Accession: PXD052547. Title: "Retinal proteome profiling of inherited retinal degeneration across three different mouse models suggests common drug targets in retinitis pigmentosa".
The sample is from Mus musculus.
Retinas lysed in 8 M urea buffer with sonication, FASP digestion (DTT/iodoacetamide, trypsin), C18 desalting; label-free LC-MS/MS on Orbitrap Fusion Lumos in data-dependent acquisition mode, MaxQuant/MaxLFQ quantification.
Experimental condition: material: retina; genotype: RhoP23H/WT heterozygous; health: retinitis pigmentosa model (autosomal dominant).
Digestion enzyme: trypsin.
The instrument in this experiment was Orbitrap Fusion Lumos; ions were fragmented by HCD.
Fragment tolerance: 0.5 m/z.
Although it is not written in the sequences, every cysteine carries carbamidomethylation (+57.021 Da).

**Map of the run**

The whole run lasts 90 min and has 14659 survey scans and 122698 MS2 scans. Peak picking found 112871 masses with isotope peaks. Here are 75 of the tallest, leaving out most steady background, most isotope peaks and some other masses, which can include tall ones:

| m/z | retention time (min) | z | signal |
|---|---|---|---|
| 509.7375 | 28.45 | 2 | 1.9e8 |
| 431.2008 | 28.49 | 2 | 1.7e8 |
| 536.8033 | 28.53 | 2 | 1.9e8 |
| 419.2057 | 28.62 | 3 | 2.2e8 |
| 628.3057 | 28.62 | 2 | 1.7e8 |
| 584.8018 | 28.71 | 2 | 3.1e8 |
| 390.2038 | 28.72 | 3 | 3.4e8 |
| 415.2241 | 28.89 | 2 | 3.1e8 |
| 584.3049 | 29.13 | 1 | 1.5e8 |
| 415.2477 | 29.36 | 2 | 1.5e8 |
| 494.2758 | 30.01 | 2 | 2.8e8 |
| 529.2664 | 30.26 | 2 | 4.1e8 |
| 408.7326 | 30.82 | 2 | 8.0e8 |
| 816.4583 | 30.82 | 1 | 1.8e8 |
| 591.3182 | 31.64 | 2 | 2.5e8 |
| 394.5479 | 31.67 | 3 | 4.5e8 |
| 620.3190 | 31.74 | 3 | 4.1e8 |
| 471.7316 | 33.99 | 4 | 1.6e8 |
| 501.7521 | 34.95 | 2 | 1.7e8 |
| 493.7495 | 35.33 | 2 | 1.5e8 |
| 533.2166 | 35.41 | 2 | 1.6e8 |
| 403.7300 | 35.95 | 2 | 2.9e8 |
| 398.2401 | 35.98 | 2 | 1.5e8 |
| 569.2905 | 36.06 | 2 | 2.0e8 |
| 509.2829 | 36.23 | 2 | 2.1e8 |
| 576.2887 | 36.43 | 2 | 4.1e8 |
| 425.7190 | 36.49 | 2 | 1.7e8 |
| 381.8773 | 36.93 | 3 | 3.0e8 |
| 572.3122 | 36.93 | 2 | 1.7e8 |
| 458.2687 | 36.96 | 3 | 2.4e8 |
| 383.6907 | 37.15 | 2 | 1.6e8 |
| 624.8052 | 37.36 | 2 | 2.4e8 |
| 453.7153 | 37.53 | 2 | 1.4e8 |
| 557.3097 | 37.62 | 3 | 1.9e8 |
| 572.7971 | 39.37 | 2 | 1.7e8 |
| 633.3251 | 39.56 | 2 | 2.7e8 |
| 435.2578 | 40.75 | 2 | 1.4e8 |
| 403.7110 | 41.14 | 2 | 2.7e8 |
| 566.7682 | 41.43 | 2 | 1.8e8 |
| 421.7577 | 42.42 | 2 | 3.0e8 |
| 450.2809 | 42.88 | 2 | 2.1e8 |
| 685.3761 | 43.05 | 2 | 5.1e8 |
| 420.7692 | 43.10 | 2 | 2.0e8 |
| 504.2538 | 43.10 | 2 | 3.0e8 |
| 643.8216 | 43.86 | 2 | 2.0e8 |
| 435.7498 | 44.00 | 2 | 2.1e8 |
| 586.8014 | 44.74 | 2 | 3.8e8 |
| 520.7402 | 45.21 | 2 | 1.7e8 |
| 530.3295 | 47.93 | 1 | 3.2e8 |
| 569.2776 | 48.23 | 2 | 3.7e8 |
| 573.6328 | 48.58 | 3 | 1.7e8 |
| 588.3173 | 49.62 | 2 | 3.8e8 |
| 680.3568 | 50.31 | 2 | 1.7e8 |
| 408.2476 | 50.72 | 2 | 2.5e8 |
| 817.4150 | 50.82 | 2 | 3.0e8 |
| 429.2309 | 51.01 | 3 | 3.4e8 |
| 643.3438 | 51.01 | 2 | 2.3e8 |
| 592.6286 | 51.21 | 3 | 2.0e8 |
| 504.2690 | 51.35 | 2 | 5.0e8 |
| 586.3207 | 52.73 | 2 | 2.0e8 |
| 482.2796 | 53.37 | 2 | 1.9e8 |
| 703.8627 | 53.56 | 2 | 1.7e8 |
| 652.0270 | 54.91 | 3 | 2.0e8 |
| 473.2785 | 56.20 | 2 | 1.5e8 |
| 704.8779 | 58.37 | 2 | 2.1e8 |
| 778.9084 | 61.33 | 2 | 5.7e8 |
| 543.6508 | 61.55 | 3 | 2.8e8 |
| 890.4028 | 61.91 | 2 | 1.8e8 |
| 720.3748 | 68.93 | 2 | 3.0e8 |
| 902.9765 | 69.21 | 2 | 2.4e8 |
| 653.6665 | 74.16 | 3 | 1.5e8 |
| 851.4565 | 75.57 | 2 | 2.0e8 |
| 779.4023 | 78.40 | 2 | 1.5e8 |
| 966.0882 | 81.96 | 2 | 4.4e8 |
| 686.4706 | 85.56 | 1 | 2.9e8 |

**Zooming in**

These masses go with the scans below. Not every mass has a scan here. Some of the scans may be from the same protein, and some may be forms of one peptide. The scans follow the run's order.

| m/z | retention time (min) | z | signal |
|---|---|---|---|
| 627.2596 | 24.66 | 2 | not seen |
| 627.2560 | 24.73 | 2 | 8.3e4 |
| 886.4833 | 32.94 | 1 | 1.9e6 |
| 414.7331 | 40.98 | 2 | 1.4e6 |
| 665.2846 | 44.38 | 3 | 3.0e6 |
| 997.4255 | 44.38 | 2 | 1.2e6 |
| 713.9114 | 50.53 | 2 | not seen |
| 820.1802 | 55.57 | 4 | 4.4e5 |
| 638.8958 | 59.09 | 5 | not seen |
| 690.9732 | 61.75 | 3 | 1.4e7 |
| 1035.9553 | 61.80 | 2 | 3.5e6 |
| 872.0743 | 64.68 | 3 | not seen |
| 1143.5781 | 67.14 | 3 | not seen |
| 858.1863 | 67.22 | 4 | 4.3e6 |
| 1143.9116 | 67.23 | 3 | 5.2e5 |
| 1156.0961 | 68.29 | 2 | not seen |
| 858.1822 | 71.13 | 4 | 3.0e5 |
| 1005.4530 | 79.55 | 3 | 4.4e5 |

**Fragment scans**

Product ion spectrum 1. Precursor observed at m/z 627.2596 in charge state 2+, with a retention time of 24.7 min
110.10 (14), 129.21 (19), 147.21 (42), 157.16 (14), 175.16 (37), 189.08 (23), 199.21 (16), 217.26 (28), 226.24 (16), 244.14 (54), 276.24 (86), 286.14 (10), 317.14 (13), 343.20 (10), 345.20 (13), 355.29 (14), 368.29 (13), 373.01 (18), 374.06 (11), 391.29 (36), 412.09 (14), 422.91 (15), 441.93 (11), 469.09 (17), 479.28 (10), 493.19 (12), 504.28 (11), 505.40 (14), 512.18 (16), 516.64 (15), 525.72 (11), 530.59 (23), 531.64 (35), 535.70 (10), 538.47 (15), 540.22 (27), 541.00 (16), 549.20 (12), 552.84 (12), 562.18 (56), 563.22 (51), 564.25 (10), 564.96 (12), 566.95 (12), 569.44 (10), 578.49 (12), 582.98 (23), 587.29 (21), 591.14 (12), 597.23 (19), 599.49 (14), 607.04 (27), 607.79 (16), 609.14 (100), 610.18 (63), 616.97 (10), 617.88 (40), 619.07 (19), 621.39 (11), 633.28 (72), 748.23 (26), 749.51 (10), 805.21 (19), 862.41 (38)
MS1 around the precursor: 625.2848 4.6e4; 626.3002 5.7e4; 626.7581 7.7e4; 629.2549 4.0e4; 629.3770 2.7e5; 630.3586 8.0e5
Ranked matches:
- SSSEGGDAGNDTR picked at isotope +1 | 90%
- M(ox)AATGGGADDESR | 5%
The evidence is split between these peptides.
Source protein: Hepatoma-derived growth factor-related protein 3 (Hdgfl3, Q9JMG7)
Annotated peaks under the best match:
110.10 14 unassigned
129.21 19 unassigned
147.21 42 a2
157.16 14 b2-H2O or y1-H2O
175.16 37 y1 or b2
189.08 23 unassigned
199.21 16 unassigned
217.26 28 unassigned
226.24 16 unassigned
244.14 54 b3-H2O
276.24 86 y2
286.14 10 unassigned
317.14 13 y6 2+
343.20 10 unassigned
345.20 13 unassigned
355.29 14 unassigned
368.29 13 unassigned
373.01 18 unassigned
374.06 11 unassigned
391.29 36 y3 or b4
412.09 14 unassigned
422.91 15 unassigned
441.93 11 unassigned
469.09 17 unassigned
479.28 10 unassigned
493.19 12 unassigned
504.28 11 unassigned
505.40 14 y4 or b6
512.18 16 unassigned
516.64 15 unassigned
525.72 11 unassigned
530.59 23 unassigned
531.64 35 unassigned
535.70 10 unassigned
538.47 15 unassigned
540.22 27 unassigned
541.00 16 unassigned
549.20 12 unassigned
552.84 12 unassigned
562.18 56 y5
563.22 51 unassigned
564.25 10 unassigned
564.96 12 unassigned
566.95 12 unassigned
569.44 10 unassigned
578.49 12 unassigned
582.98 23 unassigned
587.29 21 unassigned
591.14 12 unassigned
597.23 19 unassigned
599.49 14 unassigned
607.04 27 unassigned
607.79 16 unassigned
609.14 100 unassigned
610.18 63 unassigned
616.97 10 unassigned
617.88 40 p-H2O 2+
619.07 19 unassigned
621.39 11 unassigned
633.28 72 y6
748.23 26 b9 or y7
749.51 10 unassigned
805.21 19 y8
862.41 38 y9

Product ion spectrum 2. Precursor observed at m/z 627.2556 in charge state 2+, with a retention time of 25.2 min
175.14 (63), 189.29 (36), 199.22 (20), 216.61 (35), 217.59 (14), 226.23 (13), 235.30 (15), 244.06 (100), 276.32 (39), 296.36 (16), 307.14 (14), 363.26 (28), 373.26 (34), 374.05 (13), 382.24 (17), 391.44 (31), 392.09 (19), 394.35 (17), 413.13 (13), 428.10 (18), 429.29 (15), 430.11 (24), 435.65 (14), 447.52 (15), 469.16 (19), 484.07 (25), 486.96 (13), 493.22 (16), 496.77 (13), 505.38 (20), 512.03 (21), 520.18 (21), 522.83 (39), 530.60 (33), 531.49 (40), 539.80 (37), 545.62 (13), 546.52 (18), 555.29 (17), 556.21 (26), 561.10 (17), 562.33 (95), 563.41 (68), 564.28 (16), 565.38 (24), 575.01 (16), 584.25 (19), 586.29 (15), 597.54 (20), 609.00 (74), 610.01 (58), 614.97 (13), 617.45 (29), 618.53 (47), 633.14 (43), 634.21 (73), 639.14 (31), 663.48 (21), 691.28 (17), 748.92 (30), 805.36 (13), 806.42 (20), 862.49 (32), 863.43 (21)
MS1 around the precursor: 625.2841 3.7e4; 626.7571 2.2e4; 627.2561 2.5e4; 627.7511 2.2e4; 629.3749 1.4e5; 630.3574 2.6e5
Ranked matches:
- SSSEGGDAGNDTR picked at isotope +1 | 80%
- M(ox)AATGGGADDESR | 15%
The evidence is split between these peptides.
Source protein: Hepatoma-derived growth factor-related protein 3 (Hdgfl3, Q9JMG7), if the peptide is right
Annotated peaks under the best match:
175.14 63 y1 or b2
189.29 36 unassigned
199.22 20 unassigned
216.61 35 unassigned
217.59 14 unassigned
226.23 13 unassigned
235.30 15 unassigned
244.06 100 unassigned
276.32 39 y2
296.36 16 unassigned
307.14 14 unassigned
363.26 28 a4
373.26 34 b4-H2O
374.05 13 unassigned
382.24 17 unassigned
391.44 31 y3 or b4
392.09 19 unassigned
394.35 17 unassigned
413.13 13 unassigned
428.10 18 unassigned
429.29 15 unassigned
430.11 24 unassigned
435.65 14 unassigned
447.52 15 unassigned
469.16 19 unassigned
484.07 25 unassigned
486.96 13 unassigned
493.22 16 unassigned
496.77 13 unassigned
505.38 20 y4 or b6
512.03 21 unassigned
520.18 21 unassigned
522.83 39 unassigned
530.60 33 unassigned
531.49 40 unassigned
539.80 37 y11 2+
545.62 13 unassigned
546.52 18 unassigned
555.29 17 unassigned
556.21 26 unassigned
561.10 17 unassigned
562.33 95 y5
563.41 68 unassigned
564.28 16 unassigned
565.38 24 unassigned
575.01 16 unassigned
584.25 19 unassigned
586.29 15 unassigned
597.54 20 unassigned
609.00 74 unassigned
610.01 58 unassigned
614.97 13 unassigned
617.45 29 unassigned
618.53 47 unassigned
633.14 43 y6
634.21 73 unassigned
639.14 31 unassigned
663.48 21 unassigned
691.28 17 b8
748.92 30 unassigned
805.36 13 y8
806.42 20 unassigned
862.49 32 y9
863.43 21 y9 M+1

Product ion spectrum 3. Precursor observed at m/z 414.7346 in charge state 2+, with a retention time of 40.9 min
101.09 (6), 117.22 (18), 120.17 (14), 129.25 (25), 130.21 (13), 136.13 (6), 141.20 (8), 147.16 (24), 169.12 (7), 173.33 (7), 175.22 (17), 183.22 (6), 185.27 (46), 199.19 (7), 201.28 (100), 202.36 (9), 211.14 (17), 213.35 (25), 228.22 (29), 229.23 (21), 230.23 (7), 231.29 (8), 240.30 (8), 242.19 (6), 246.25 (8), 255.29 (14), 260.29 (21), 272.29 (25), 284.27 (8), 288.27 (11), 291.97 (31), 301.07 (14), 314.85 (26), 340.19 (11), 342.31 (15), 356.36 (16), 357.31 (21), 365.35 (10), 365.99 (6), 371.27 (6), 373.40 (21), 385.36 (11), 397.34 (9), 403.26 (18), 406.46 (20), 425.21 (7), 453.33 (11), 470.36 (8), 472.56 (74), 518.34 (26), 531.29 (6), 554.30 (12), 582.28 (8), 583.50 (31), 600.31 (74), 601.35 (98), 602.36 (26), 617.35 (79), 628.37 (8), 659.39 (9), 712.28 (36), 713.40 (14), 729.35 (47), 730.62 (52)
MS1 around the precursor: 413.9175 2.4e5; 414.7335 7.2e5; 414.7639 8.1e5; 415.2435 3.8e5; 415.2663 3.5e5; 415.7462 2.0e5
Ranked matches:
- DIQSLPR | 90%
- EARDPLK | 5%
The evidence is split between these peptides.
Annotated peaks under the best match:
101.09 6 unassigned
117.22 18 unassigned
120.17 14 unassigned
129.25 25 unassigned
130.21 13 unassigned
136.13 6 unassigned
141.20 8 unassigned
147.16 24 unassigned
169.12 7 unassigned
173.33 7 unassigned
175.22 17 y1
183.22 6 unassigned
185.27 46 unassigned
199.19 7 unassigned
201.28 100 a2
202.36 9 unassigned
211.14 17 b2-H2O
213.35 25 unassigned
228.22 29 unassigned
229.23 21 b2
230.23 7 unassigned
231.29 8 unassigned
240.30 8 unassigned
242.19 6 unassigned
246.25 8 unassigned
255.29 14 y2-NH3
260.29 21 unassigned
272.29 25 y2
284.27 8 unassigned
288.27 11 unassigned
291.97 31 unassigned
301.07 14 unassigned
314.85 26 unassigned
340.19 11 b3-NH3
342.31 15 unassigned
356.36 16 unassigned
357.31 21 b3
365.35 10 unassigned
365.99 6 unassigned
371.27 6 unassigned
373.40 21 unassigned
385.36 11 y3
397.34 9 unassigned
403.26 18 unassigned
406.46 20 unassigned
425.21 7 unassigned
453.33 11 unassigned
470.36 8 unassigned
472.56 74 y4
518.34 26 unassigned
531.29 6 unassigned
554.30 12 unassigned
582.28 8 unassigned
583.50 31 unassigned
600.31 74 y5
601.35 98 unassigned
602.36 26 unassigned
617.35 79 unassigned
628.37 8 unassigned
659.39 9 unassigned
712.28 36 unassigned
713.40 14 unassigned
729.35 47 unassigned
730.62 52 unassigned

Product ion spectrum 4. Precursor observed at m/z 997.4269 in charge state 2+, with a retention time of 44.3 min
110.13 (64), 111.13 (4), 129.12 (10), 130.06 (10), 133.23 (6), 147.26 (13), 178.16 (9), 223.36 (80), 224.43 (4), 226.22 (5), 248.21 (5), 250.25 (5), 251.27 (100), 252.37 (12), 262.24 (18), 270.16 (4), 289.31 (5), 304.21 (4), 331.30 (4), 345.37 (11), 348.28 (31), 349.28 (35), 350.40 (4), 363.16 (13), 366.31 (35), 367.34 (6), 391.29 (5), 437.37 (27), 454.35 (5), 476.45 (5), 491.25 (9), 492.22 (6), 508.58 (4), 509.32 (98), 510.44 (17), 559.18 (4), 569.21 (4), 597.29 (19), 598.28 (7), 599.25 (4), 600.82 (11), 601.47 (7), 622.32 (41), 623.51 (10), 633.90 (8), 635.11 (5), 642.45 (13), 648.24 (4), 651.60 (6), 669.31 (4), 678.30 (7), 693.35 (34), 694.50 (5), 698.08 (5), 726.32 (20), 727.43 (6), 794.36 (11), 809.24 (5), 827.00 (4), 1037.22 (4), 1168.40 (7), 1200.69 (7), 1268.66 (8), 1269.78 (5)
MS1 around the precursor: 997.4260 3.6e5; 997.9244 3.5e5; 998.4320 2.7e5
Ranked matches:
- HLDACETMGNATAICSDK | 99%
Source protein: Plasma membrane calcium-transporting ATPase 1 (Atp2b1, G5E829) (or a close relative)
Annotated peaks:
110.13 64 unassigned
111.13 4 unassigned
129.12 10 y1-H2O
130.06 10 y1-NH3
133.23 6 unassigned
147.26 13 y1
178.16 9 unassigned
223.36 80 a2
224.43 4 unassigned
226.22 5 unassigned
248.21 5 unassigned
250.25 5 unassigned
251.27 100 b2
252.37 12 unassigned
262.24 18 y2
270.16 4 unassigned
289.31 5 unassigned
304.21 4 unassigned
331.30 4 y3-H2O
345.37 11 unassigned
348.28 31 b3-H2O
349.28 35 y3
350.40 4 y3 M+1
363.16 13 unassigned
366.31 35 b3
367.34 6 b3 M+1
391.29 5 unassigned
437.37 27 b4
454.35 5 unassigned
476.45 5 unassigned
491.25 9 y4-H2O
492.22 6 unassigned
508.58 4 unassigned
509.32 98 y4
510.44 17 y4 M+1
559.18 4 unassigned
569.21 4 a5
597.29 19 b5
598.28 7 b5 M+1
599.25 4 unassigned
600.82 11 b11 2+
601.47 7 unassigned
622.32 41 y5
623.51 10 y5 M+1
633.90 8 unassigned
635.11 5 unassigned
642.45 13 b12-H2O 2+
648.24 4 unassigned
651.60 6 unassigned
669.31 4 unassigned
678.30 7 unassigned
693.35 34 y6
694.50 5 y6 M+1
698.08 5 unassigned
726.32 20 b6
727.43 6 b6 M+1
794.36 11 y7
809.24 5 unassigned
827.00 4 unassigned
1037.22 4 unassigned
1168.40 7 unassigned
1200.69 7 b11
1268.66 8 y12
1269.78 5 y12 M+1

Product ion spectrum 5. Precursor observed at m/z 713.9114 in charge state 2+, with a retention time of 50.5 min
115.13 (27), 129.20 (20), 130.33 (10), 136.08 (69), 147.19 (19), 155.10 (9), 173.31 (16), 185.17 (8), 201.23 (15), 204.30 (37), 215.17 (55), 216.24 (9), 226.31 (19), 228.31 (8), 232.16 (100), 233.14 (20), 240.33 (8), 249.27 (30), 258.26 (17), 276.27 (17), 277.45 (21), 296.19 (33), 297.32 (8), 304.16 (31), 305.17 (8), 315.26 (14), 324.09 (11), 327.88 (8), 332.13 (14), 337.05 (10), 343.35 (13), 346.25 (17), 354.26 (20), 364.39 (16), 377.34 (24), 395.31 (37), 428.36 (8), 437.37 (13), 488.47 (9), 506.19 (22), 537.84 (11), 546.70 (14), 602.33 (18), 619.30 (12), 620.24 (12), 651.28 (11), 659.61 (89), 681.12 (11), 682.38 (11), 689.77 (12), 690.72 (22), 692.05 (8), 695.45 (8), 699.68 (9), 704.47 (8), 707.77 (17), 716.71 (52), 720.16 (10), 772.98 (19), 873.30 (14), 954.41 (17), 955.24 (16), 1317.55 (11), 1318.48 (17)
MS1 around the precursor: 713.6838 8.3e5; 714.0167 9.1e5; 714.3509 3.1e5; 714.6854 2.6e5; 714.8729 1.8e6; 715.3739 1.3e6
Ranked matches: none found

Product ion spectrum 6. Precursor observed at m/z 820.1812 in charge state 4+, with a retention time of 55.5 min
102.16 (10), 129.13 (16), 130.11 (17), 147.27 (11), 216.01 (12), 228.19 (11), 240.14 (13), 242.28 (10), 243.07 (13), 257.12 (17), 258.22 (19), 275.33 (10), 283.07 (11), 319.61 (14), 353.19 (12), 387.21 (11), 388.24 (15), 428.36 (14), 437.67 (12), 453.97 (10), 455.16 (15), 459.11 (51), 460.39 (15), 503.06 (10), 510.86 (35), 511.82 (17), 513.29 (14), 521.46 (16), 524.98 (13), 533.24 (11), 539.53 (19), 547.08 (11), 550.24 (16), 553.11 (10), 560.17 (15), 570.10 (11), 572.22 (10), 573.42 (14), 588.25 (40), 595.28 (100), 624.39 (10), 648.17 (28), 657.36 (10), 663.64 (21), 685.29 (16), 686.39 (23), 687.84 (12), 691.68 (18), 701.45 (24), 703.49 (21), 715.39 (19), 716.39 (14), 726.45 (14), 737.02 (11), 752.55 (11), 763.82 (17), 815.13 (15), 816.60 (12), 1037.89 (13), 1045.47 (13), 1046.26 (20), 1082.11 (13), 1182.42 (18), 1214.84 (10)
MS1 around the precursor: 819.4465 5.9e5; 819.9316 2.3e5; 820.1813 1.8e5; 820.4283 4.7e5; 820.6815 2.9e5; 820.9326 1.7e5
Ranked matches:
- KKPTPIQLNPAPDGSAVN(deam)GTSSAETNLEALQK | 55%
- KKPTPIQLNPAPDGSAVNGTSSAETN(deam)LEALQK | 15%
- KKPTPIQLN(deam)PAPDGSAVNGTSSAETNLEALQK | 10%
- KKPTPIQLNPAPDGSAVNGTSSAETNLEALQK picked at isotope +1 | 5%
Source protein: Dual specificity mitogen-activated protein kinase kinase 1 (Map2k1, P31938)
Annotated peaks under the best match:
102.16 10 unassigned
129.13 16 b2 2+ or y1-H2O
130.11 17 unassigned
147.27 11 unassigned
216.01 12 unassigned
228.19 11 b4 2+
240.14 13 b2-NH3
242.28 10 unassigned
243.07 13 unassigned
257.12 17 b2
258.22 19 unassigned
275.33 10 unassigned
283.07 11 unassigned
319.61 14 unassigned
353.19 12 unassigned
387.21 11 unassigned
388.24 15 y3
428.36 14 unassigned
437.67 12 unassigned
453.97 10 b8 2+
455.16 15 b4
459.11 51 y4
460.39 15 unassigned
503.06 10 unassigned
510.86 35 b9 2+
511.82 17 unassigned
513.29 14 unassigned
521.46 16 unassigned
524.98 13 unassigned
533.24 11 unassigned
539.53 19 unassigned
547.08 11 unassigned
550.24 16 unassigned
553.11 10 unassigned
560.17 15 unassigned
570.10 11 unassigned
572.22 10 unassigned
573.42 14 unassigned
588.25 40 y5
595.28 100 b11 2+
624.39 10 unassigned
648.17 28 unassigned
657.36 10 unassigned
663.64 21 unassigned
685.29 16 unassigned
686.39 23 unassigned
687.84 12 unassigned
691.68 18 unassigned
701.45 24 y6
703.49 21 unassigned
715.39 19 unassigned
716.39 14 unassigned
726.45 14 unassigned
737.02 11 unassigned
752.55 11 unassigned
763.82 17 unassigned
815.13 15 unassigned
816.60 12 unassigned
1037.89 13 b21 2+
1045.47 13 y9 or y21 2+
1046.26 20 unassigned
1082.11 13 unassigned
1182.42 18 unassigned
1214.84 10 unassigned

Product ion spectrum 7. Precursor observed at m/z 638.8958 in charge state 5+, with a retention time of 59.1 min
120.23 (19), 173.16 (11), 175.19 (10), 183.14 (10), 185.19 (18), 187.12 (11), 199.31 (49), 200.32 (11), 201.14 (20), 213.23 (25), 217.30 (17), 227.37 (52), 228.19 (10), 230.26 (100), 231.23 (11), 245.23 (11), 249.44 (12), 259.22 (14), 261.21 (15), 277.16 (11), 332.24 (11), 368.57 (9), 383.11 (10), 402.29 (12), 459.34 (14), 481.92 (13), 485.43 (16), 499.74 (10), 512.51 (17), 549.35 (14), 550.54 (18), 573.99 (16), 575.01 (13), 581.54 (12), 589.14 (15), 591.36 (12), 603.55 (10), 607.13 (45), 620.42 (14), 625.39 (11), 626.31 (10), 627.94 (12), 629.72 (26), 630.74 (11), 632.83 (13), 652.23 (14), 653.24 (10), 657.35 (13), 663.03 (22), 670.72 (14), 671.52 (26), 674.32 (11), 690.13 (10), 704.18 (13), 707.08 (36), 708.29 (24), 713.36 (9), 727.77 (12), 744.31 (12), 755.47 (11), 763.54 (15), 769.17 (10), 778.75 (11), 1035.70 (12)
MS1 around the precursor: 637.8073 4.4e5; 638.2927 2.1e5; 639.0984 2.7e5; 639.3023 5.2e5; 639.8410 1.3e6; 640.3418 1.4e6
Ranked matches:
- EAGHGTQKEEIPEEELAEDVEEIDHAER picked at isotope +1 | 75%
- EAGHGTQ(deam)KEEIPEEELAEDVEEIDHAER | 15%
The 1 Da shift has two readings: isotope or deamidation.
Source protein: Plasma membrane calcium-transporting ATPase 1 (Atp2b1, G5E829)
Annotated peaks under the best match:
120.23 19 unassigned
173.16 11 a2
175.19 10 y1
183.14 10 b2-H2O
185.19 18 unassigned
187.12 11 unassigned
199.31 49 unassigned
200.32 11 unassigned
201.14 20 b2
213.23 25 unassigned
217.30 17 unassigned
227.37 52 unassigned
228.19 10 unassigned
230.26 100 a3
231.23 11 unassigned
245.23 11 unassigned
249.44 12 unassigned
259.22 14 unassigned
261.21 15 unassigned
277.16 11 b6 2+
332.24 11 unassigned
368.57 9 unassigned
383.11 10 unassigned
402.29 12 unassigned
459.34 14 unassigned
481.92 13 unassigned
485.43 16 unassigned
499.74 10 unassigned
512.51 17 unassigned
549.35 14 unassigned
550.54 18 unassigned
573.99 16 unassigned
575.01 13 unassigned
581.54 12 unassigned
589.14 15 unassigned
591.36 12 unassigned
603.55 10 unassigned
607.13 45 y10 2+
620.42 14 unassigned
625.39 11 unassigned
626.31 10 unassigned
627.94 12 unassigned
629.72 26 unassigned
630.74 11 unassigned
632.83 13 unassigned
652.23 14 unassigned
653.24 10 unassigned
657.35 13 unassigned
663.03 22 unassigned
670.72 14 unassigned
671.52 26 y11 2+
674.32 11 unassigned
690.13 10 unassigned
704.18 13 unassigned
707.08 36 y12 2+
708.29 24 unassigned
713.36 9 unassigned
727.77 12 unassigned
744.31 12 unassigned
755.47 11 unassigned
763.54 15 y13 2+
769.17 10 unassigned
778.75 11 unassigned
1035.70 12 unassigned

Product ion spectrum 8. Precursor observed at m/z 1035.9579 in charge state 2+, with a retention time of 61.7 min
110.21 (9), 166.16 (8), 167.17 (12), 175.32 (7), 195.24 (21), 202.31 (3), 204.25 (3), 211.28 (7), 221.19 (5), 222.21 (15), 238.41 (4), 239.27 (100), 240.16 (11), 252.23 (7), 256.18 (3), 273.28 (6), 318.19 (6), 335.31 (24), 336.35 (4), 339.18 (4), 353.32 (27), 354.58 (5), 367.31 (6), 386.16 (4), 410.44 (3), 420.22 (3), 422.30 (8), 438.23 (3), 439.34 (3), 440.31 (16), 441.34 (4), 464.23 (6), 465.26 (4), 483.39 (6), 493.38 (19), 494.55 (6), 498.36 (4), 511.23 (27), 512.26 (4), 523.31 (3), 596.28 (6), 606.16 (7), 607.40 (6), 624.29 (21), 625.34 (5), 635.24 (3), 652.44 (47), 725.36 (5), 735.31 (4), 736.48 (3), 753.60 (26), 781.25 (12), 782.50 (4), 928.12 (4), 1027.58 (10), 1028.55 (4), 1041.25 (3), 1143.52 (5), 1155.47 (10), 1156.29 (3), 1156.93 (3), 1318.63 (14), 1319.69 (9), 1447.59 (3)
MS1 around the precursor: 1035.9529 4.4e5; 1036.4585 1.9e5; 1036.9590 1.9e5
Ranked matches:
- THNSALEYNIFEGMECR | 99%
Source protein: Dihydropyrimidinase-related protein 2 (Dpysl2, O08553)
Annotated peaks:
110.21 9 immonium H
166.16 8 unassigned
167.17 12 unassigned
175.32 7 y1
195.24 21 unassigned
202.31 3 unassigned
204.25 3 unassigned
211.28 7 a2
221.19 5 b2-H2O
222.21 15 b2-NH3
238.41 4 unassigned
239.27 100 b2
240.16 11 unassigned
252.23 7 unassigned
256.18 3 unassigned
273.28 6 unassigned
318.19 6 y2-NH3
335.31 24 y2 or b3-H2O
336.35 4 unassigned
339.18 4 unassigned
353.32 27 b3
354.58 5 unassigned
367.31 6 unassigned
386.16 4 unassigned
410.44 3 unassigned
420.22 3 unassigned
422.30 8 b4-H2O
438.23 3 unassigned
439.34 3 unassigned
440.31 16 b4
441.34 4 b4 M+1
464.23 6 y3
465.26 4 unassigned
483.39 6 a5
493.38 19 b5-H2O
494.55 6 b5-H2O M+1
498.36 4 unassigned
511.23 27 b5
512.26 4 b5 M+1
523.31 3 unassigned
596.28 6 unassigned
606.16 7 unassigned
607.40 6 unassigned
624.29 21 b6
625.34 5 b6 M+1
635.24 3 y5-NH3
652.44 47 y5
725.36 5 a7
735.31 4 unassigned
736.48 3 unassigned
753.60 26 b7
781.25 12 y6 or y12 2+
782.50 4 unassigned
928.12 4 unassigned
1027.58 10 unassigned
1028.55 4 unassigned
1041.25 3 unassigned
1143.52 5 b10
1155.47 10 y9
1156.29 3 y9 M+1
1156.93 3 unassigned
1318.63 14 y10
1319.69 9 y10 M+1
1447.59 3 y11

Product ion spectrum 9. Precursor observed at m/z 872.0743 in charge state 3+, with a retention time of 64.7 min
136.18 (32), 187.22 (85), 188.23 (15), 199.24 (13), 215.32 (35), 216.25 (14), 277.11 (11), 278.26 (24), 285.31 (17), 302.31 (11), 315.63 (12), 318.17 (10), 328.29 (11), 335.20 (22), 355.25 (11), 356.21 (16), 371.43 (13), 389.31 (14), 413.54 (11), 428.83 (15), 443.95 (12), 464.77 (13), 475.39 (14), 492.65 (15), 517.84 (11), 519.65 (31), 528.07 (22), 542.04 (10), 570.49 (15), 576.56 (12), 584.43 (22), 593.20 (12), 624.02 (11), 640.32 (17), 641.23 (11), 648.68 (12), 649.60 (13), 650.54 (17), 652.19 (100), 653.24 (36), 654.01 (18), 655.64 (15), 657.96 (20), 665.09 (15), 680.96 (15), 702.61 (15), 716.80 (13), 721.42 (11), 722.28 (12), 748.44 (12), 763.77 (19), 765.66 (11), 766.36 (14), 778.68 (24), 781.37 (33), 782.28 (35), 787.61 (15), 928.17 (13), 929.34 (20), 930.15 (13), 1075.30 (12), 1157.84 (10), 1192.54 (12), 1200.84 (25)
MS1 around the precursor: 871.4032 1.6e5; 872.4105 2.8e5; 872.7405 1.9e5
Ranked matches:
- TISAK(carb)THNSALEYNIFEGMECR | 35%
Source protein: Dihydropyrimidinase-related protein 2 (Dpysl2, O08553), if the peptide is right
Annotated peaks:
136.18 32 immonium Y
187.22 85 a2
188.23 15 unassigned
199.24 13 unassigned
215.32 35 b2
216.25 14 unassigned
277.11 11 unassigned
278.26 24 unassigned
285.31 17 unassigned
302.31 11 b3
315.63 12 unassigned
318.17 10 y2-NH3
328.29 11 unassigned
335.20 22 y2
355.25 11 b4-H2O
356.21 16 unassigned
371.43 13 unassigned
389.31 14 unassigned
413.54 11 unassigned
428.83 15 unassigned
443.95 12 unassigned
464.77 13 y7 2+
475.39 14 unassigned
492.65 15 unassigned
517.84 11 unassigned
519.65 31 unassigned
528.07 22 b10 2+
542.04 10 unassigned
570.49 15 unassigned
576.56 12 unassigned
584.43 22 b11 2+
593.20 12 unassigned
624.02 11 unassigned
640.32 17 unassigned
641.23 11 unassigned
648.68 12 unassigned
649.60 13 unassigned
650.54 17 unassigned
652.19 100 y5
653.24 36 y5 M+1
654.01 18 unassigned
655.64 15 unassigned
657.96 20 unassigned
665.09 15 unassigned
680.96 15 unassigned
702.61 15 unassigned
716.80 13 unassigned
721.42 11 b13-H2O 2+
722.28 12 unassigned
748.44 12 unassigned
763.77 19 unassigned
765.66 11 unassigned
766.36 14 unassigned
778.68 24 unassigned
781.37 33 y6
782.28 35 b7
787.61 15 b14 2+
928.17 13 unassigned
929.34 20 unassigned
930.15 13 unassigned
1075.30 12 unassigned
1157.84 10 unassigned
1192.54 12 unassigned
1200.84 25 y20 2+

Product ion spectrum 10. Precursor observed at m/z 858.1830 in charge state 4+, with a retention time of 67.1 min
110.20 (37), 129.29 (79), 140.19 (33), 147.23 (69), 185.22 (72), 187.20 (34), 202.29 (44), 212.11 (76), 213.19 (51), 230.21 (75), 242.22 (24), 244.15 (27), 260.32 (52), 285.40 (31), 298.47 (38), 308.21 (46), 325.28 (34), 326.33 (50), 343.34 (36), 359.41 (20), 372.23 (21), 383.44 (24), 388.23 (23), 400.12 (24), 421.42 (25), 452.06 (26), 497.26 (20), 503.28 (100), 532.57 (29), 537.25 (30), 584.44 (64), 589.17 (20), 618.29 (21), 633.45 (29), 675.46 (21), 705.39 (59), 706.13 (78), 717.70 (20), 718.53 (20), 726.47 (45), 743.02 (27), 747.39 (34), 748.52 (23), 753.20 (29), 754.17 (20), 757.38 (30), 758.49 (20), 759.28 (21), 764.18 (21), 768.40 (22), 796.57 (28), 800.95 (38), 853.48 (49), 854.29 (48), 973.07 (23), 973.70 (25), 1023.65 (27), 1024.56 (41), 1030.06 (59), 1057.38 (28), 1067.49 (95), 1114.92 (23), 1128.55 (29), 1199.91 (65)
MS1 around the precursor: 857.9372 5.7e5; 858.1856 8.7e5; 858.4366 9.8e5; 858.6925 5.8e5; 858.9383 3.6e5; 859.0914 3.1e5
Ranked matches:
- QTIGNSCGTIGLIHAVANNQDKLEFEDGSVLK picked at isotope +1 | 35%
- QTIGNSCGTIGLIHAVANN(deam)QDKLEFEDGSVLK | 20%
- QTIGNSCGTIGLIHAVAN(deam)NQDKLEFEDGSVLK | 10%
- QTIGNSCGTIGLIHAVANNQ(deam)DKLEFEDGSVLK | 5%
Source protein: Ubiquitin carboxyl-terminal hydrolase isozyme L1 (Uchl1, Q9R0P9), if the peptide is right
Annotated peaks under the best match:
110.20 37 immonium H
129.29 79 y1-H2O
140.19 33 unassigned
147.23 69 y1
185.22 72 unassigned
187.20 34 unassigned
202.29 44 a2
212.11 76 unassigned
213.19 51 unassigned
230.21 75 b2
242.22 24 y2-H2O
244.15 27 unassigned
260.32 52 y2
285.40 31 unassigned
298.47 38 unassigned
308.21 46 unassigned
325.28 34 b3-H2O
326.33 50 unassigned
343.34 36 b3
359.41 20 y3
372.23 21 unassigned
383.44 24 unassigned
388.23 23 unassigned
400.12 24 unassigned
421.42 25 unassigned
452.06 26 unassigned
497.26 20 b5-NH3
503.28 100 y5
532.57 29 unassigned
537.25 30 unassigned
584.44 64 unassigned
589.17 20 unassigned
618.29 21 y6
633.45 29 unassigned
675.46 21 unassigned
705.39 59 unassigned
706.13 78 unassigned
717.70 20 unassigned
718.53 20 unassigned
726.47 45 unassigned
743.02 27 unassigned
747.39 34 y7
748.52 23 unassigned
753.20 29 unassigned
754.17 20 unassigned
757.38 30 unassigned
758.49 20 unassigned
759.28 21 unassigned
764.18 21 unassigned
768.40 22 unassigned
796.57 28 unassigned
800.95 38 unassigned
853.48 49 p-H2O 4+
854.29 48 unassigned
973.07 23 unassigned
973.70 25 unassigned
1023.65 27 y9
1024.56 41 b29 3+
1030.06 59 unassigned
1057.38 28 b30 3+ or y19 2+
1067.49 95 y30 3+
1114.92 23 unassigned
1128.55 29 unassigned
1199.91 65 unassigned

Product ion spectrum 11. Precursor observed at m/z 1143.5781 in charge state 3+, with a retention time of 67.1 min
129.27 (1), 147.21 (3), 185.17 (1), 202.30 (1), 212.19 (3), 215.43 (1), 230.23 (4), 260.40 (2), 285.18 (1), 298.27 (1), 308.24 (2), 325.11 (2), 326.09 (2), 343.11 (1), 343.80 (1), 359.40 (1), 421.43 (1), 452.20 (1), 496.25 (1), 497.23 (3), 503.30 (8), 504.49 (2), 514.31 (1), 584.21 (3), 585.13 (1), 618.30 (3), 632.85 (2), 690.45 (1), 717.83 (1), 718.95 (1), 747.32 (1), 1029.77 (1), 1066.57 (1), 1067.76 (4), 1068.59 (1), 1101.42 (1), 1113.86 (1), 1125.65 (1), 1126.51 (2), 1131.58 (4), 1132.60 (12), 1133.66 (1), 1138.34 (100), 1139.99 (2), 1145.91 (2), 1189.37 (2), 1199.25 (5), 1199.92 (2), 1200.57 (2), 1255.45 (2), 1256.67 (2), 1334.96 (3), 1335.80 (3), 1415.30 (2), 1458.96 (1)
Ranked matches:
- QTIGNSCGTIGLIHAVANNQDKLEFEDGSVLK | 90%
Source protein: Ubiquitin carboxyl-terminal hydrolase isozyme L1 (Uchl1, Q9R0P9)
Annotated peaks:
129.27 1 unassigned
147.21 3 y1
185.17 1 unassigned
202.30 1 unassigned
212.19 3 b2-H2O
215.43 1 unassigned
230.23 4 b2
260.40 2 y2
285.18 1 unassigned
298.27 1 unassigned
308.24 2 unassigned
325.11 2 unassigned
326.09 2 unassigned
343.11 1 unassigned
343.80 1 unassigned
359.40 1 unassigned
421.43 1 unassigned
452.20 1 unassigned
496.25 1 unassigned
497.23 3 b5-NH3
503.30 8 y5
504.49 2 y5 M+1
514.31 1 unassigned
584.21 3 b6-NH3
585.13 1 b6-NH3 M+1
618.30 3 y6
632.85 2 unassigned
690.45 1 unassigned
717.83 1 unassigned
718.95 1 unassigned
747.32 1 unassigned
1029.77 1 unassigned
1066.57 1 unassigned
1067.76 4 unassigned
1068.59 1 unassigned
1101.42 1 unassigned
1113.86 1 unassigned
1125.65 1 unassigned
1126.51 2 unassigned
1131.58 4 unassigned
1132.60 12 unassigned
1133.66 1 unassigned
1138.34 100 unassigned
1139.99 2 unassigned
1145.91 2 unassigned
1189.37 2 unassigned
1199.25 5 y22 2+
1199.92 2 unassigned
1200.57 2 unassigned
1255.45 2 unassigned
1256.67 2 unassigned
1334.96 3 y25 2+
1335.80 3 unassigned
1415.30 2 unassigned
1458.96 1 unassigned

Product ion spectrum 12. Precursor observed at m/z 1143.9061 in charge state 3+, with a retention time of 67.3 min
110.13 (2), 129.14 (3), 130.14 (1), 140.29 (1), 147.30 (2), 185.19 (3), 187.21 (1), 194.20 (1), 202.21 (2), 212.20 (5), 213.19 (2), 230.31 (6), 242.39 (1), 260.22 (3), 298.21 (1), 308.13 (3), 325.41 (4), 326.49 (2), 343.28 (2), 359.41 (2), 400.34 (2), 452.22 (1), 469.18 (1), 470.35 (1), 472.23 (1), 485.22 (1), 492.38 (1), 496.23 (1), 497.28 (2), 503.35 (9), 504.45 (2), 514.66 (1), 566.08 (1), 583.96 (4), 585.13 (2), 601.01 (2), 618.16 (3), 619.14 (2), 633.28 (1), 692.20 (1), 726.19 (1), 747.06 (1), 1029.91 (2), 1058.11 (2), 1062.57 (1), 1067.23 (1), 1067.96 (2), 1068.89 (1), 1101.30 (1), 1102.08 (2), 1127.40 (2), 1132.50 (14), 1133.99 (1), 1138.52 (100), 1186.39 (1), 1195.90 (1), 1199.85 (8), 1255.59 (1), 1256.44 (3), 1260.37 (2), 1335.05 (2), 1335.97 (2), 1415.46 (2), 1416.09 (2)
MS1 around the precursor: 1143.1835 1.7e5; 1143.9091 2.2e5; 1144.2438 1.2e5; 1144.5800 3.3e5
Ranked matches:
- QTIGNSCGTIGLIHAVANN(deam)QDKLEFEDGSVLK | 30%
- QTIGNSCGTIGLIHAVAN(deam)NQDKLEFEDGSVLK | 30%
- QTIGNSCGTIGLIHAVANNQ(deam)DKLEFEDGSVLK | 20%
These differ only in where the modification sits.
Source protein: Ubiquitin carboxyl-terminal hydrolase isozyme L1 (Uchl1, Q9R0P9), if the peptide is right
Annotated peaks under the best match:
110.13 2 unassigned
129.14 3 y1-H2O
130.14 1 unassigned
140.29 1 unassigned
147.30 2 y1
185.19 3 unassigned
187.21 1 unassigned
194.20 1 unassigned
202.21 2 a2
212.20 5 b2-H2O
213.19 2 unassigned
230.31 6 b2
242.39 1 unassigned
260.22 3 y2
298.21 1 unassigned
308.13 3 unassigned
325.41 4 b3-H2O
326.49 2 unassigned
343.28 2 b3
359.41 2 unassigned
400.34 2 unassigned
452.22 1 unassigned
469.18 1 unassigned
470.35 1 unassigned
472.23 1 unassigned
485.22 1 unassigned
492.38 1 unassigned
496.23 1 unassigned
497.28 2 unassigned
503.35 9 y5
504.45 2 y5 M+1
514.66 1 unassigned
566.08 1 unassigned
583.96 4 unassigned
585.13 2 unassigned
601.01 2 unassigned
618.16 3 y6
619.14 2 unassigned
633.28 1 unassigned
692.20 1 unassigned
726.19 1 unassigned
747.06 1 unassigned
1029.91 2 unassigned
1058.11 2 unassigned
1062.57 1 unassigned
1067.23 1 unassigned
1067.96 2 y30 3+
1068.89 1 unassigned
1101.30 1 unassigned
1102.08 2 unassigned
1127.40 2 unassigned
1132.50 14 unassigned
1133.99 1 unassigned
1138.52 100 unassigned
1186.39 1 unassigned
1195.90 1 unassigned
1199.85 8 y22 2+
1255.59 1 unassigned
1256.44 3 y23 2+
1260.37 2 unassigned
1335.05 2 unassigned
1335.97 2 unassigned
1415.46 2 unassigned
1416.09 2 unassigned

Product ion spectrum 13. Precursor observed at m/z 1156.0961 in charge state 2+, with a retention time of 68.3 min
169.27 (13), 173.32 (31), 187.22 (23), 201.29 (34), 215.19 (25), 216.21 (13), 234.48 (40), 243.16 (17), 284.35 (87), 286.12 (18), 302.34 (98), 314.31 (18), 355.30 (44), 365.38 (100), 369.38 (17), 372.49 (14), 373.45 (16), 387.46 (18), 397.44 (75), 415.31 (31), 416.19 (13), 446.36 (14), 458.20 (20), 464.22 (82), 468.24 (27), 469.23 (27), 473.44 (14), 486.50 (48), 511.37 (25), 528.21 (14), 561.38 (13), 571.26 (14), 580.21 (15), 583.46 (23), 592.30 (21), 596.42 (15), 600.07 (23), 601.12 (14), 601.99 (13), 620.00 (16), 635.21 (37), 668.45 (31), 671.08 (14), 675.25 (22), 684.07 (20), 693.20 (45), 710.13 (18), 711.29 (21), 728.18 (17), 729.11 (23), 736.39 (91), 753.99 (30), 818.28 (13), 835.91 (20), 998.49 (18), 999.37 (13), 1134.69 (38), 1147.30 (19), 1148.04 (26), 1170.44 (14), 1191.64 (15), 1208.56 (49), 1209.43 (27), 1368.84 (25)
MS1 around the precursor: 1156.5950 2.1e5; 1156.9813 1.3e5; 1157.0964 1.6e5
Ranked matches:
- SITIANQTNCPLYVTK(carb)VMSK | 90%
Source protein: Dihydropyrimidinase-related protein 2 (Dpysl2, O08553)
Annotated peaks:
169.27 13 unassigned
173.32 31 a2
187.22 23 unassigned
201.29 34 b2
215.19 25 unassigned
216.21 13 unassigned
234.48 40 y2
243.16 17 unassigned
284.35 87 b3-H2O
286.12 18 unassigned
302.34 98 b3
314.31 18 unassigned
355.30 44 unassigned
365.38 100 y3
369.38 17 unassigned
372.49 14 unassigned
373.45 16 unassigned
387.46 18 a4
397.44 75 b4-H2O
415.31 31 b4
416.19 13 unassigned
446.36 14 y4-H2O
458.20 20 unassigned
464.22 82 y4
468.24 27 b5-H2O
469.23 27 unassigned
473.44 14 unassigned
486.50 48 b5
511.37 25 unassigned
528.21 14 unassigned
561.38 13 unassigned
571.26 14 unassigned
580.21 15 unassigned
583.46 23 b6-NH3
592.30 21 unassigned
596.42 15 unassigned
600.07 23 unassigned
601.12 14 unassigned
601.99 13 unassigned
620.00 16 unassigned
635.21 37 y5
668.45 31 unassigned
671.08 14 unassigned
675.25 22 unassigned
684.07 20 unassigned
693.20 45 unassigned
710.13 18 unassigned
711.29 21 unassigned
728.18 17 unassigned
729.11 23 unassigned
736.39 91 y6
753.99 30 unassigned
818.28 13 unassigned
835.91 20 unassigned
998.49 18 y8
999.37 13 y8 M+1
1134.69 38 unassigned
1147.30 19 p-H2O 2+
1148.04 26 p-NH3 2+
1170.44 14 unassigned
1191.64 15 unassigned
1208.56 49 y10
1209.43 27 y10 M+1
1368.84 25 y11

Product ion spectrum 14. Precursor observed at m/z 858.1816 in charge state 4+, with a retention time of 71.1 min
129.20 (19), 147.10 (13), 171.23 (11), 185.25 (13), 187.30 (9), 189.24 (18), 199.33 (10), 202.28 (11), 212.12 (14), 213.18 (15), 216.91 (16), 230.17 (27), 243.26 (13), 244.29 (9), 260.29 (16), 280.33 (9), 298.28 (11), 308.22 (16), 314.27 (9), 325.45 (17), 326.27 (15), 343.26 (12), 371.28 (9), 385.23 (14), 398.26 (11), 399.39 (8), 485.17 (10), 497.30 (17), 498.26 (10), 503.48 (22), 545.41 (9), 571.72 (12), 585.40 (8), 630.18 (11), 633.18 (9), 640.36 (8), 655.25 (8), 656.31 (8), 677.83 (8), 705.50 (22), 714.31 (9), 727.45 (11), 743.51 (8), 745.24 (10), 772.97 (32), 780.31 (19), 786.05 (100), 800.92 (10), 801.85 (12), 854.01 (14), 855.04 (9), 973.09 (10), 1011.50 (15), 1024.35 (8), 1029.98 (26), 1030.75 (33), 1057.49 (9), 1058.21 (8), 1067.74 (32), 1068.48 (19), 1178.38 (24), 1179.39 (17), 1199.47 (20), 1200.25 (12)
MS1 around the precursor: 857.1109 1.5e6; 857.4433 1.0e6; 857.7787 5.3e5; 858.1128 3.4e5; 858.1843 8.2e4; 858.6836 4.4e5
Relative to scan 11, the neutral mass is about 0.98 Da heavier. Shared peaks include scan 11's b2, y1, y2, y5 and y22 2+.
Ranked matches:
- QTIGN(deam)SCGTIGLIHAVANNQDKLEFEDGSVLK | 80%
Source protein: Ubiquitin carboxyl-terminal hydrolase isozyme L1 (Uchl1, Q9R0P9), if the peptide is right
Annotated peaks:
129.20 19 y1-H2O
147.10 13 y1
171.23 11 unassigned
185.25 13 unassigned
187.30 9 unassigned
189.24 18 unassigned
199.33 10 unassigned
202.28 11 a2
212.12 14 b2-H2O
213.18 15 b2-NH3
216.91 16 unassigned
230.17 27 b2
243.26 13 unassigned
244.29 9 unassigned
260.29 16 y2
280.33 9 unassigned
298.28 11 unassigned
308.22 16 unassigned
314.27 9 unassigned
325.45 17 unassigned
326.27 15 unassigned
343.26 12 b3
371.28 9 unassigned
385.23 14 unassigned
398.26 11 unassigned
399.39 8 unassigned
485.17 10 unassigned
497.30 17 b5-H2O
498.26 10 unassigned
503.48 22 y5
545.41 9 unassigned
571.72 12 unassigned
585.40 8 b6-NH3
630.18 11 unassigned
633.18 9 y11 2+
640.36 8 unassigned
655.25 8 unassigned
656.31 8 unassigned
677.83 8 unassigned
705.50 22 unassigned
714.31 9 unassigned
727.45 11 b14 2+
743.51 8 unassigned
745.24 10 unassigned
772.97 32 unassigned
780.31 19 unassigned
786.05 100 unassigned
800.92 10 unassigned
801.85 12 unassigned
854.01 14 p-H2O 4+
855.04 9 unassigned
973.09 10 unassigned
1011.50 15 unassigned
1024.35 8 unassigned
1029.98 26 unassigned
1030.75 33 unassigned
1057.49 9 unassigned
1058.21 8 unassigned
1067.74 32 y30 3+
1068.48 19 unassigned
1178.38 24 unassigned
1179.39 17 unassigned
1199.47 20 y22 2+
1200.25 12 unassigned

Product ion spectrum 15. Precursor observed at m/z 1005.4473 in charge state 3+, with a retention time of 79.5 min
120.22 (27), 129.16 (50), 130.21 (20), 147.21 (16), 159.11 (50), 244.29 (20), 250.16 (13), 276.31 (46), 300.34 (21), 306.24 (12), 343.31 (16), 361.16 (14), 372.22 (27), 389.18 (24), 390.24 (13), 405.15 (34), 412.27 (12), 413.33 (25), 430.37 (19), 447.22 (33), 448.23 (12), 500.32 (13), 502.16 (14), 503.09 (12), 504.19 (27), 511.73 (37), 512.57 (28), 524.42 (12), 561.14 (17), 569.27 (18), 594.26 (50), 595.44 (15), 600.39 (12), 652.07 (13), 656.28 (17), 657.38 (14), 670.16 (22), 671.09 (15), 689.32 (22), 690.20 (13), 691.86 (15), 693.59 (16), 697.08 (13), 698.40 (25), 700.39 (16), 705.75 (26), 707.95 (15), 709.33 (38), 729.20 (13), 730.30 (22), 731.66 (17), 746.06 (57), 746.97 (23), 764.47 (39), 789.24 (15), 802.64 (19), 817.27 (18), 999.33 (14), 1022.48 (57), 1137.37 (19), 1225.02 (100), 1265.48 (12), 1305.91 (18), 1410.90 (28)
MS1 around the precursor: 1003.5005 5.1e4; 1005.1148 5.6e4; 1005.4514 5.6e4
Ranked matches:
- FKEPPAFGPMCDLLWSDPSEDFGNEK picked at isotope +1 | 70%
Source protein: Serine/threonine-protein phosphatase 2B catalytic subunit beta isoform (Ppp3cb, P48453), if the peptide is right
Annotated peaks:
120.22 27 immonium F
129.16 50 y1-H2O
130.21 20 unassigned
147.21 16 y1
159.11 50 immonium W
244.29 20 unassigned
250.16 13 unassigned
276.31 46 y2 or b2
300.34 21 b5 2+
306.24 12 unassigned
343.31 16 unassigned
361.16 14 unassigned
372.22 27 y3-H2O
389.18 24 unassigned
390.24 13 unassigned
405.15 34 b3
412.27 12 unassigned
413.33 25 unassigned
430.37 19 unassigned
447.22 33 y4
448.23 12 y4 M+1
500.32 13 unassigned
502.16 14 b4
503.09 12 unassigned
504.19 27 unassigned
511.73 37 y9 2+
512.57 28 unassigned
524.42 12 unassigned
561.14 17 unassigned
569.27 18 y10 2+
594.26 50 y5
595.44 15 y5 M+1
600.39 12 unassigned
652.07 13 unassigned
656.28 17 unassigned
657.38 14 unassigned
670.16 22 unassigned
671.09 15 unassigned
689.32 22 b12 2+
690.20 13 unassigned
691.86 15 unassigned
693.59 16 unassigned
697.08 13 unassigned
698.40 25 unassigned
700.39 16 unassigned
705.75 26 unassigned
707.95 15 unassigned
709.33 38 y6
729.20 13 unassigned
730.30 22 unassigned
731.66 17 unassigned
746.06 57 b13 2+
746.97 23 unassigned
764.47 39 unassigned
789.24 15 unassigned
802.64 19 b14 2+
817.27 18 b7
999.33 14 p-H2O 3+
1022.48 57 y9
1137.37 19 y10
1225.02 100 unassigned
1265.48 12 unassigned
1305.91 18 unassigned
1410.90 28 unassigned

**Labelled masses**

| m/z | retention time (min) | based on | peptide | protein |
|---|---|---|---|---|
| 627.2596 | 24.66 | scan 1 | SSSEGGDAGNDTR picked at isotope +1 | Hdgfl3 |
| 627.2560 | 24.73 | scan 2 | SSSEGGDAGNDTR picked at isotope +1 (uncertain) | Hdgfl3, if the peptide is right |
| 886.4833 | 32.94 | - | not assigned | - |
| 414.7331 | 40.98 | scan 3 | DIQSLPR | - |
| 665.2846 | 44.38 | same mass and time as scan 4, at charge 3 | HLDACETMGNATAICSDK | Atp2b1 (or a close relative) |
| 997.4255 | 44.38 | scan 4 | HLDACETMGNATAICSDK | Atp2b1 (or a close relative) |
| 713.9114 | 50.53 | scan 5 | not assigned | - |
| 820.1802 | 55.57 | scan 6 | KKPTPIQLNPAPDGSAVN(deam)GTSSAETNLEALQK (modification uncertain) | Map2k1 |
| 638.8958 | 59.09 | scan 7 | EAGHGTQKEEIPEEELAEDVEEIDHAER picked at isotope +1 (uncertain) | Atp2b1 |
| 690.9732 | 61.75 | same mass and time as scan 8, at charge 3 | THNSALEYNIFEGMECR | Dpysl2 |
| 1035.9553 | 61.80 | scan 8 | THNSALEYNIFEGMECR | Dpysl2 |
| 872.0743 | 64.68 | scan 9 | TISAK(carb)THNSALEYNIFEGMECR (only a guess) | Dpysl2, if the peptide is right |
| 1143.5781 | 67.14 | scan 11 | QTIGNSCGTIGLIHAVANNQDKLEFEDGSVLK | Uchl1 |
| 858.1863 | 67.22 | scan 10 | QTIGNSCGTIGLIHAVANNQDKLEFEDGSVLK picked at isotope +1 (only a guess) | Uchl1, if the peptide is right |
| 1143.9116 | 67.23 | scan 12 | QTIGNSCGTIGLIHAVANN(deam)QDKLEFEDGSVLK (only a guess) | Uchl1, if the peptide is right |
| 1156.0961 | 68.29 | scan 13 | SITIANQTNCPLYVTK(carb)VMSK | Dpysl2 |
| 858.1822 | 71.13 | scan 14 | QTIGN(deam)SCGTIGLIHAVANNQDKLEFEDGSVLK (uncertain) | Uchl1, if the peptide is right |
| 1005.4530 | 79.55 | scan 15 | FKEPPAFGPMCDLLWSDPSEDFGNEK picked at isotope +1 (uncertain) | Ppp3cb, if the peptide is right |

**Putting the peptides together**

- Scans 4 and 7: 2 peptides of Plasma membrane calcium-transporting ATPase 1 (Atp2b1, G5E829). These scans cover residues 459-476 and 1071-1098 of its 1220 residues. 1 of the peptides could also come from a close relative.
- Scans 8 and 13: 2 peptides of Dihydropyrimidinase-related protein 2 (Dpysl2, O08553). These scans cover residues 239-258 and 424-440 of its 572 residues. Scan 9 may belong here too.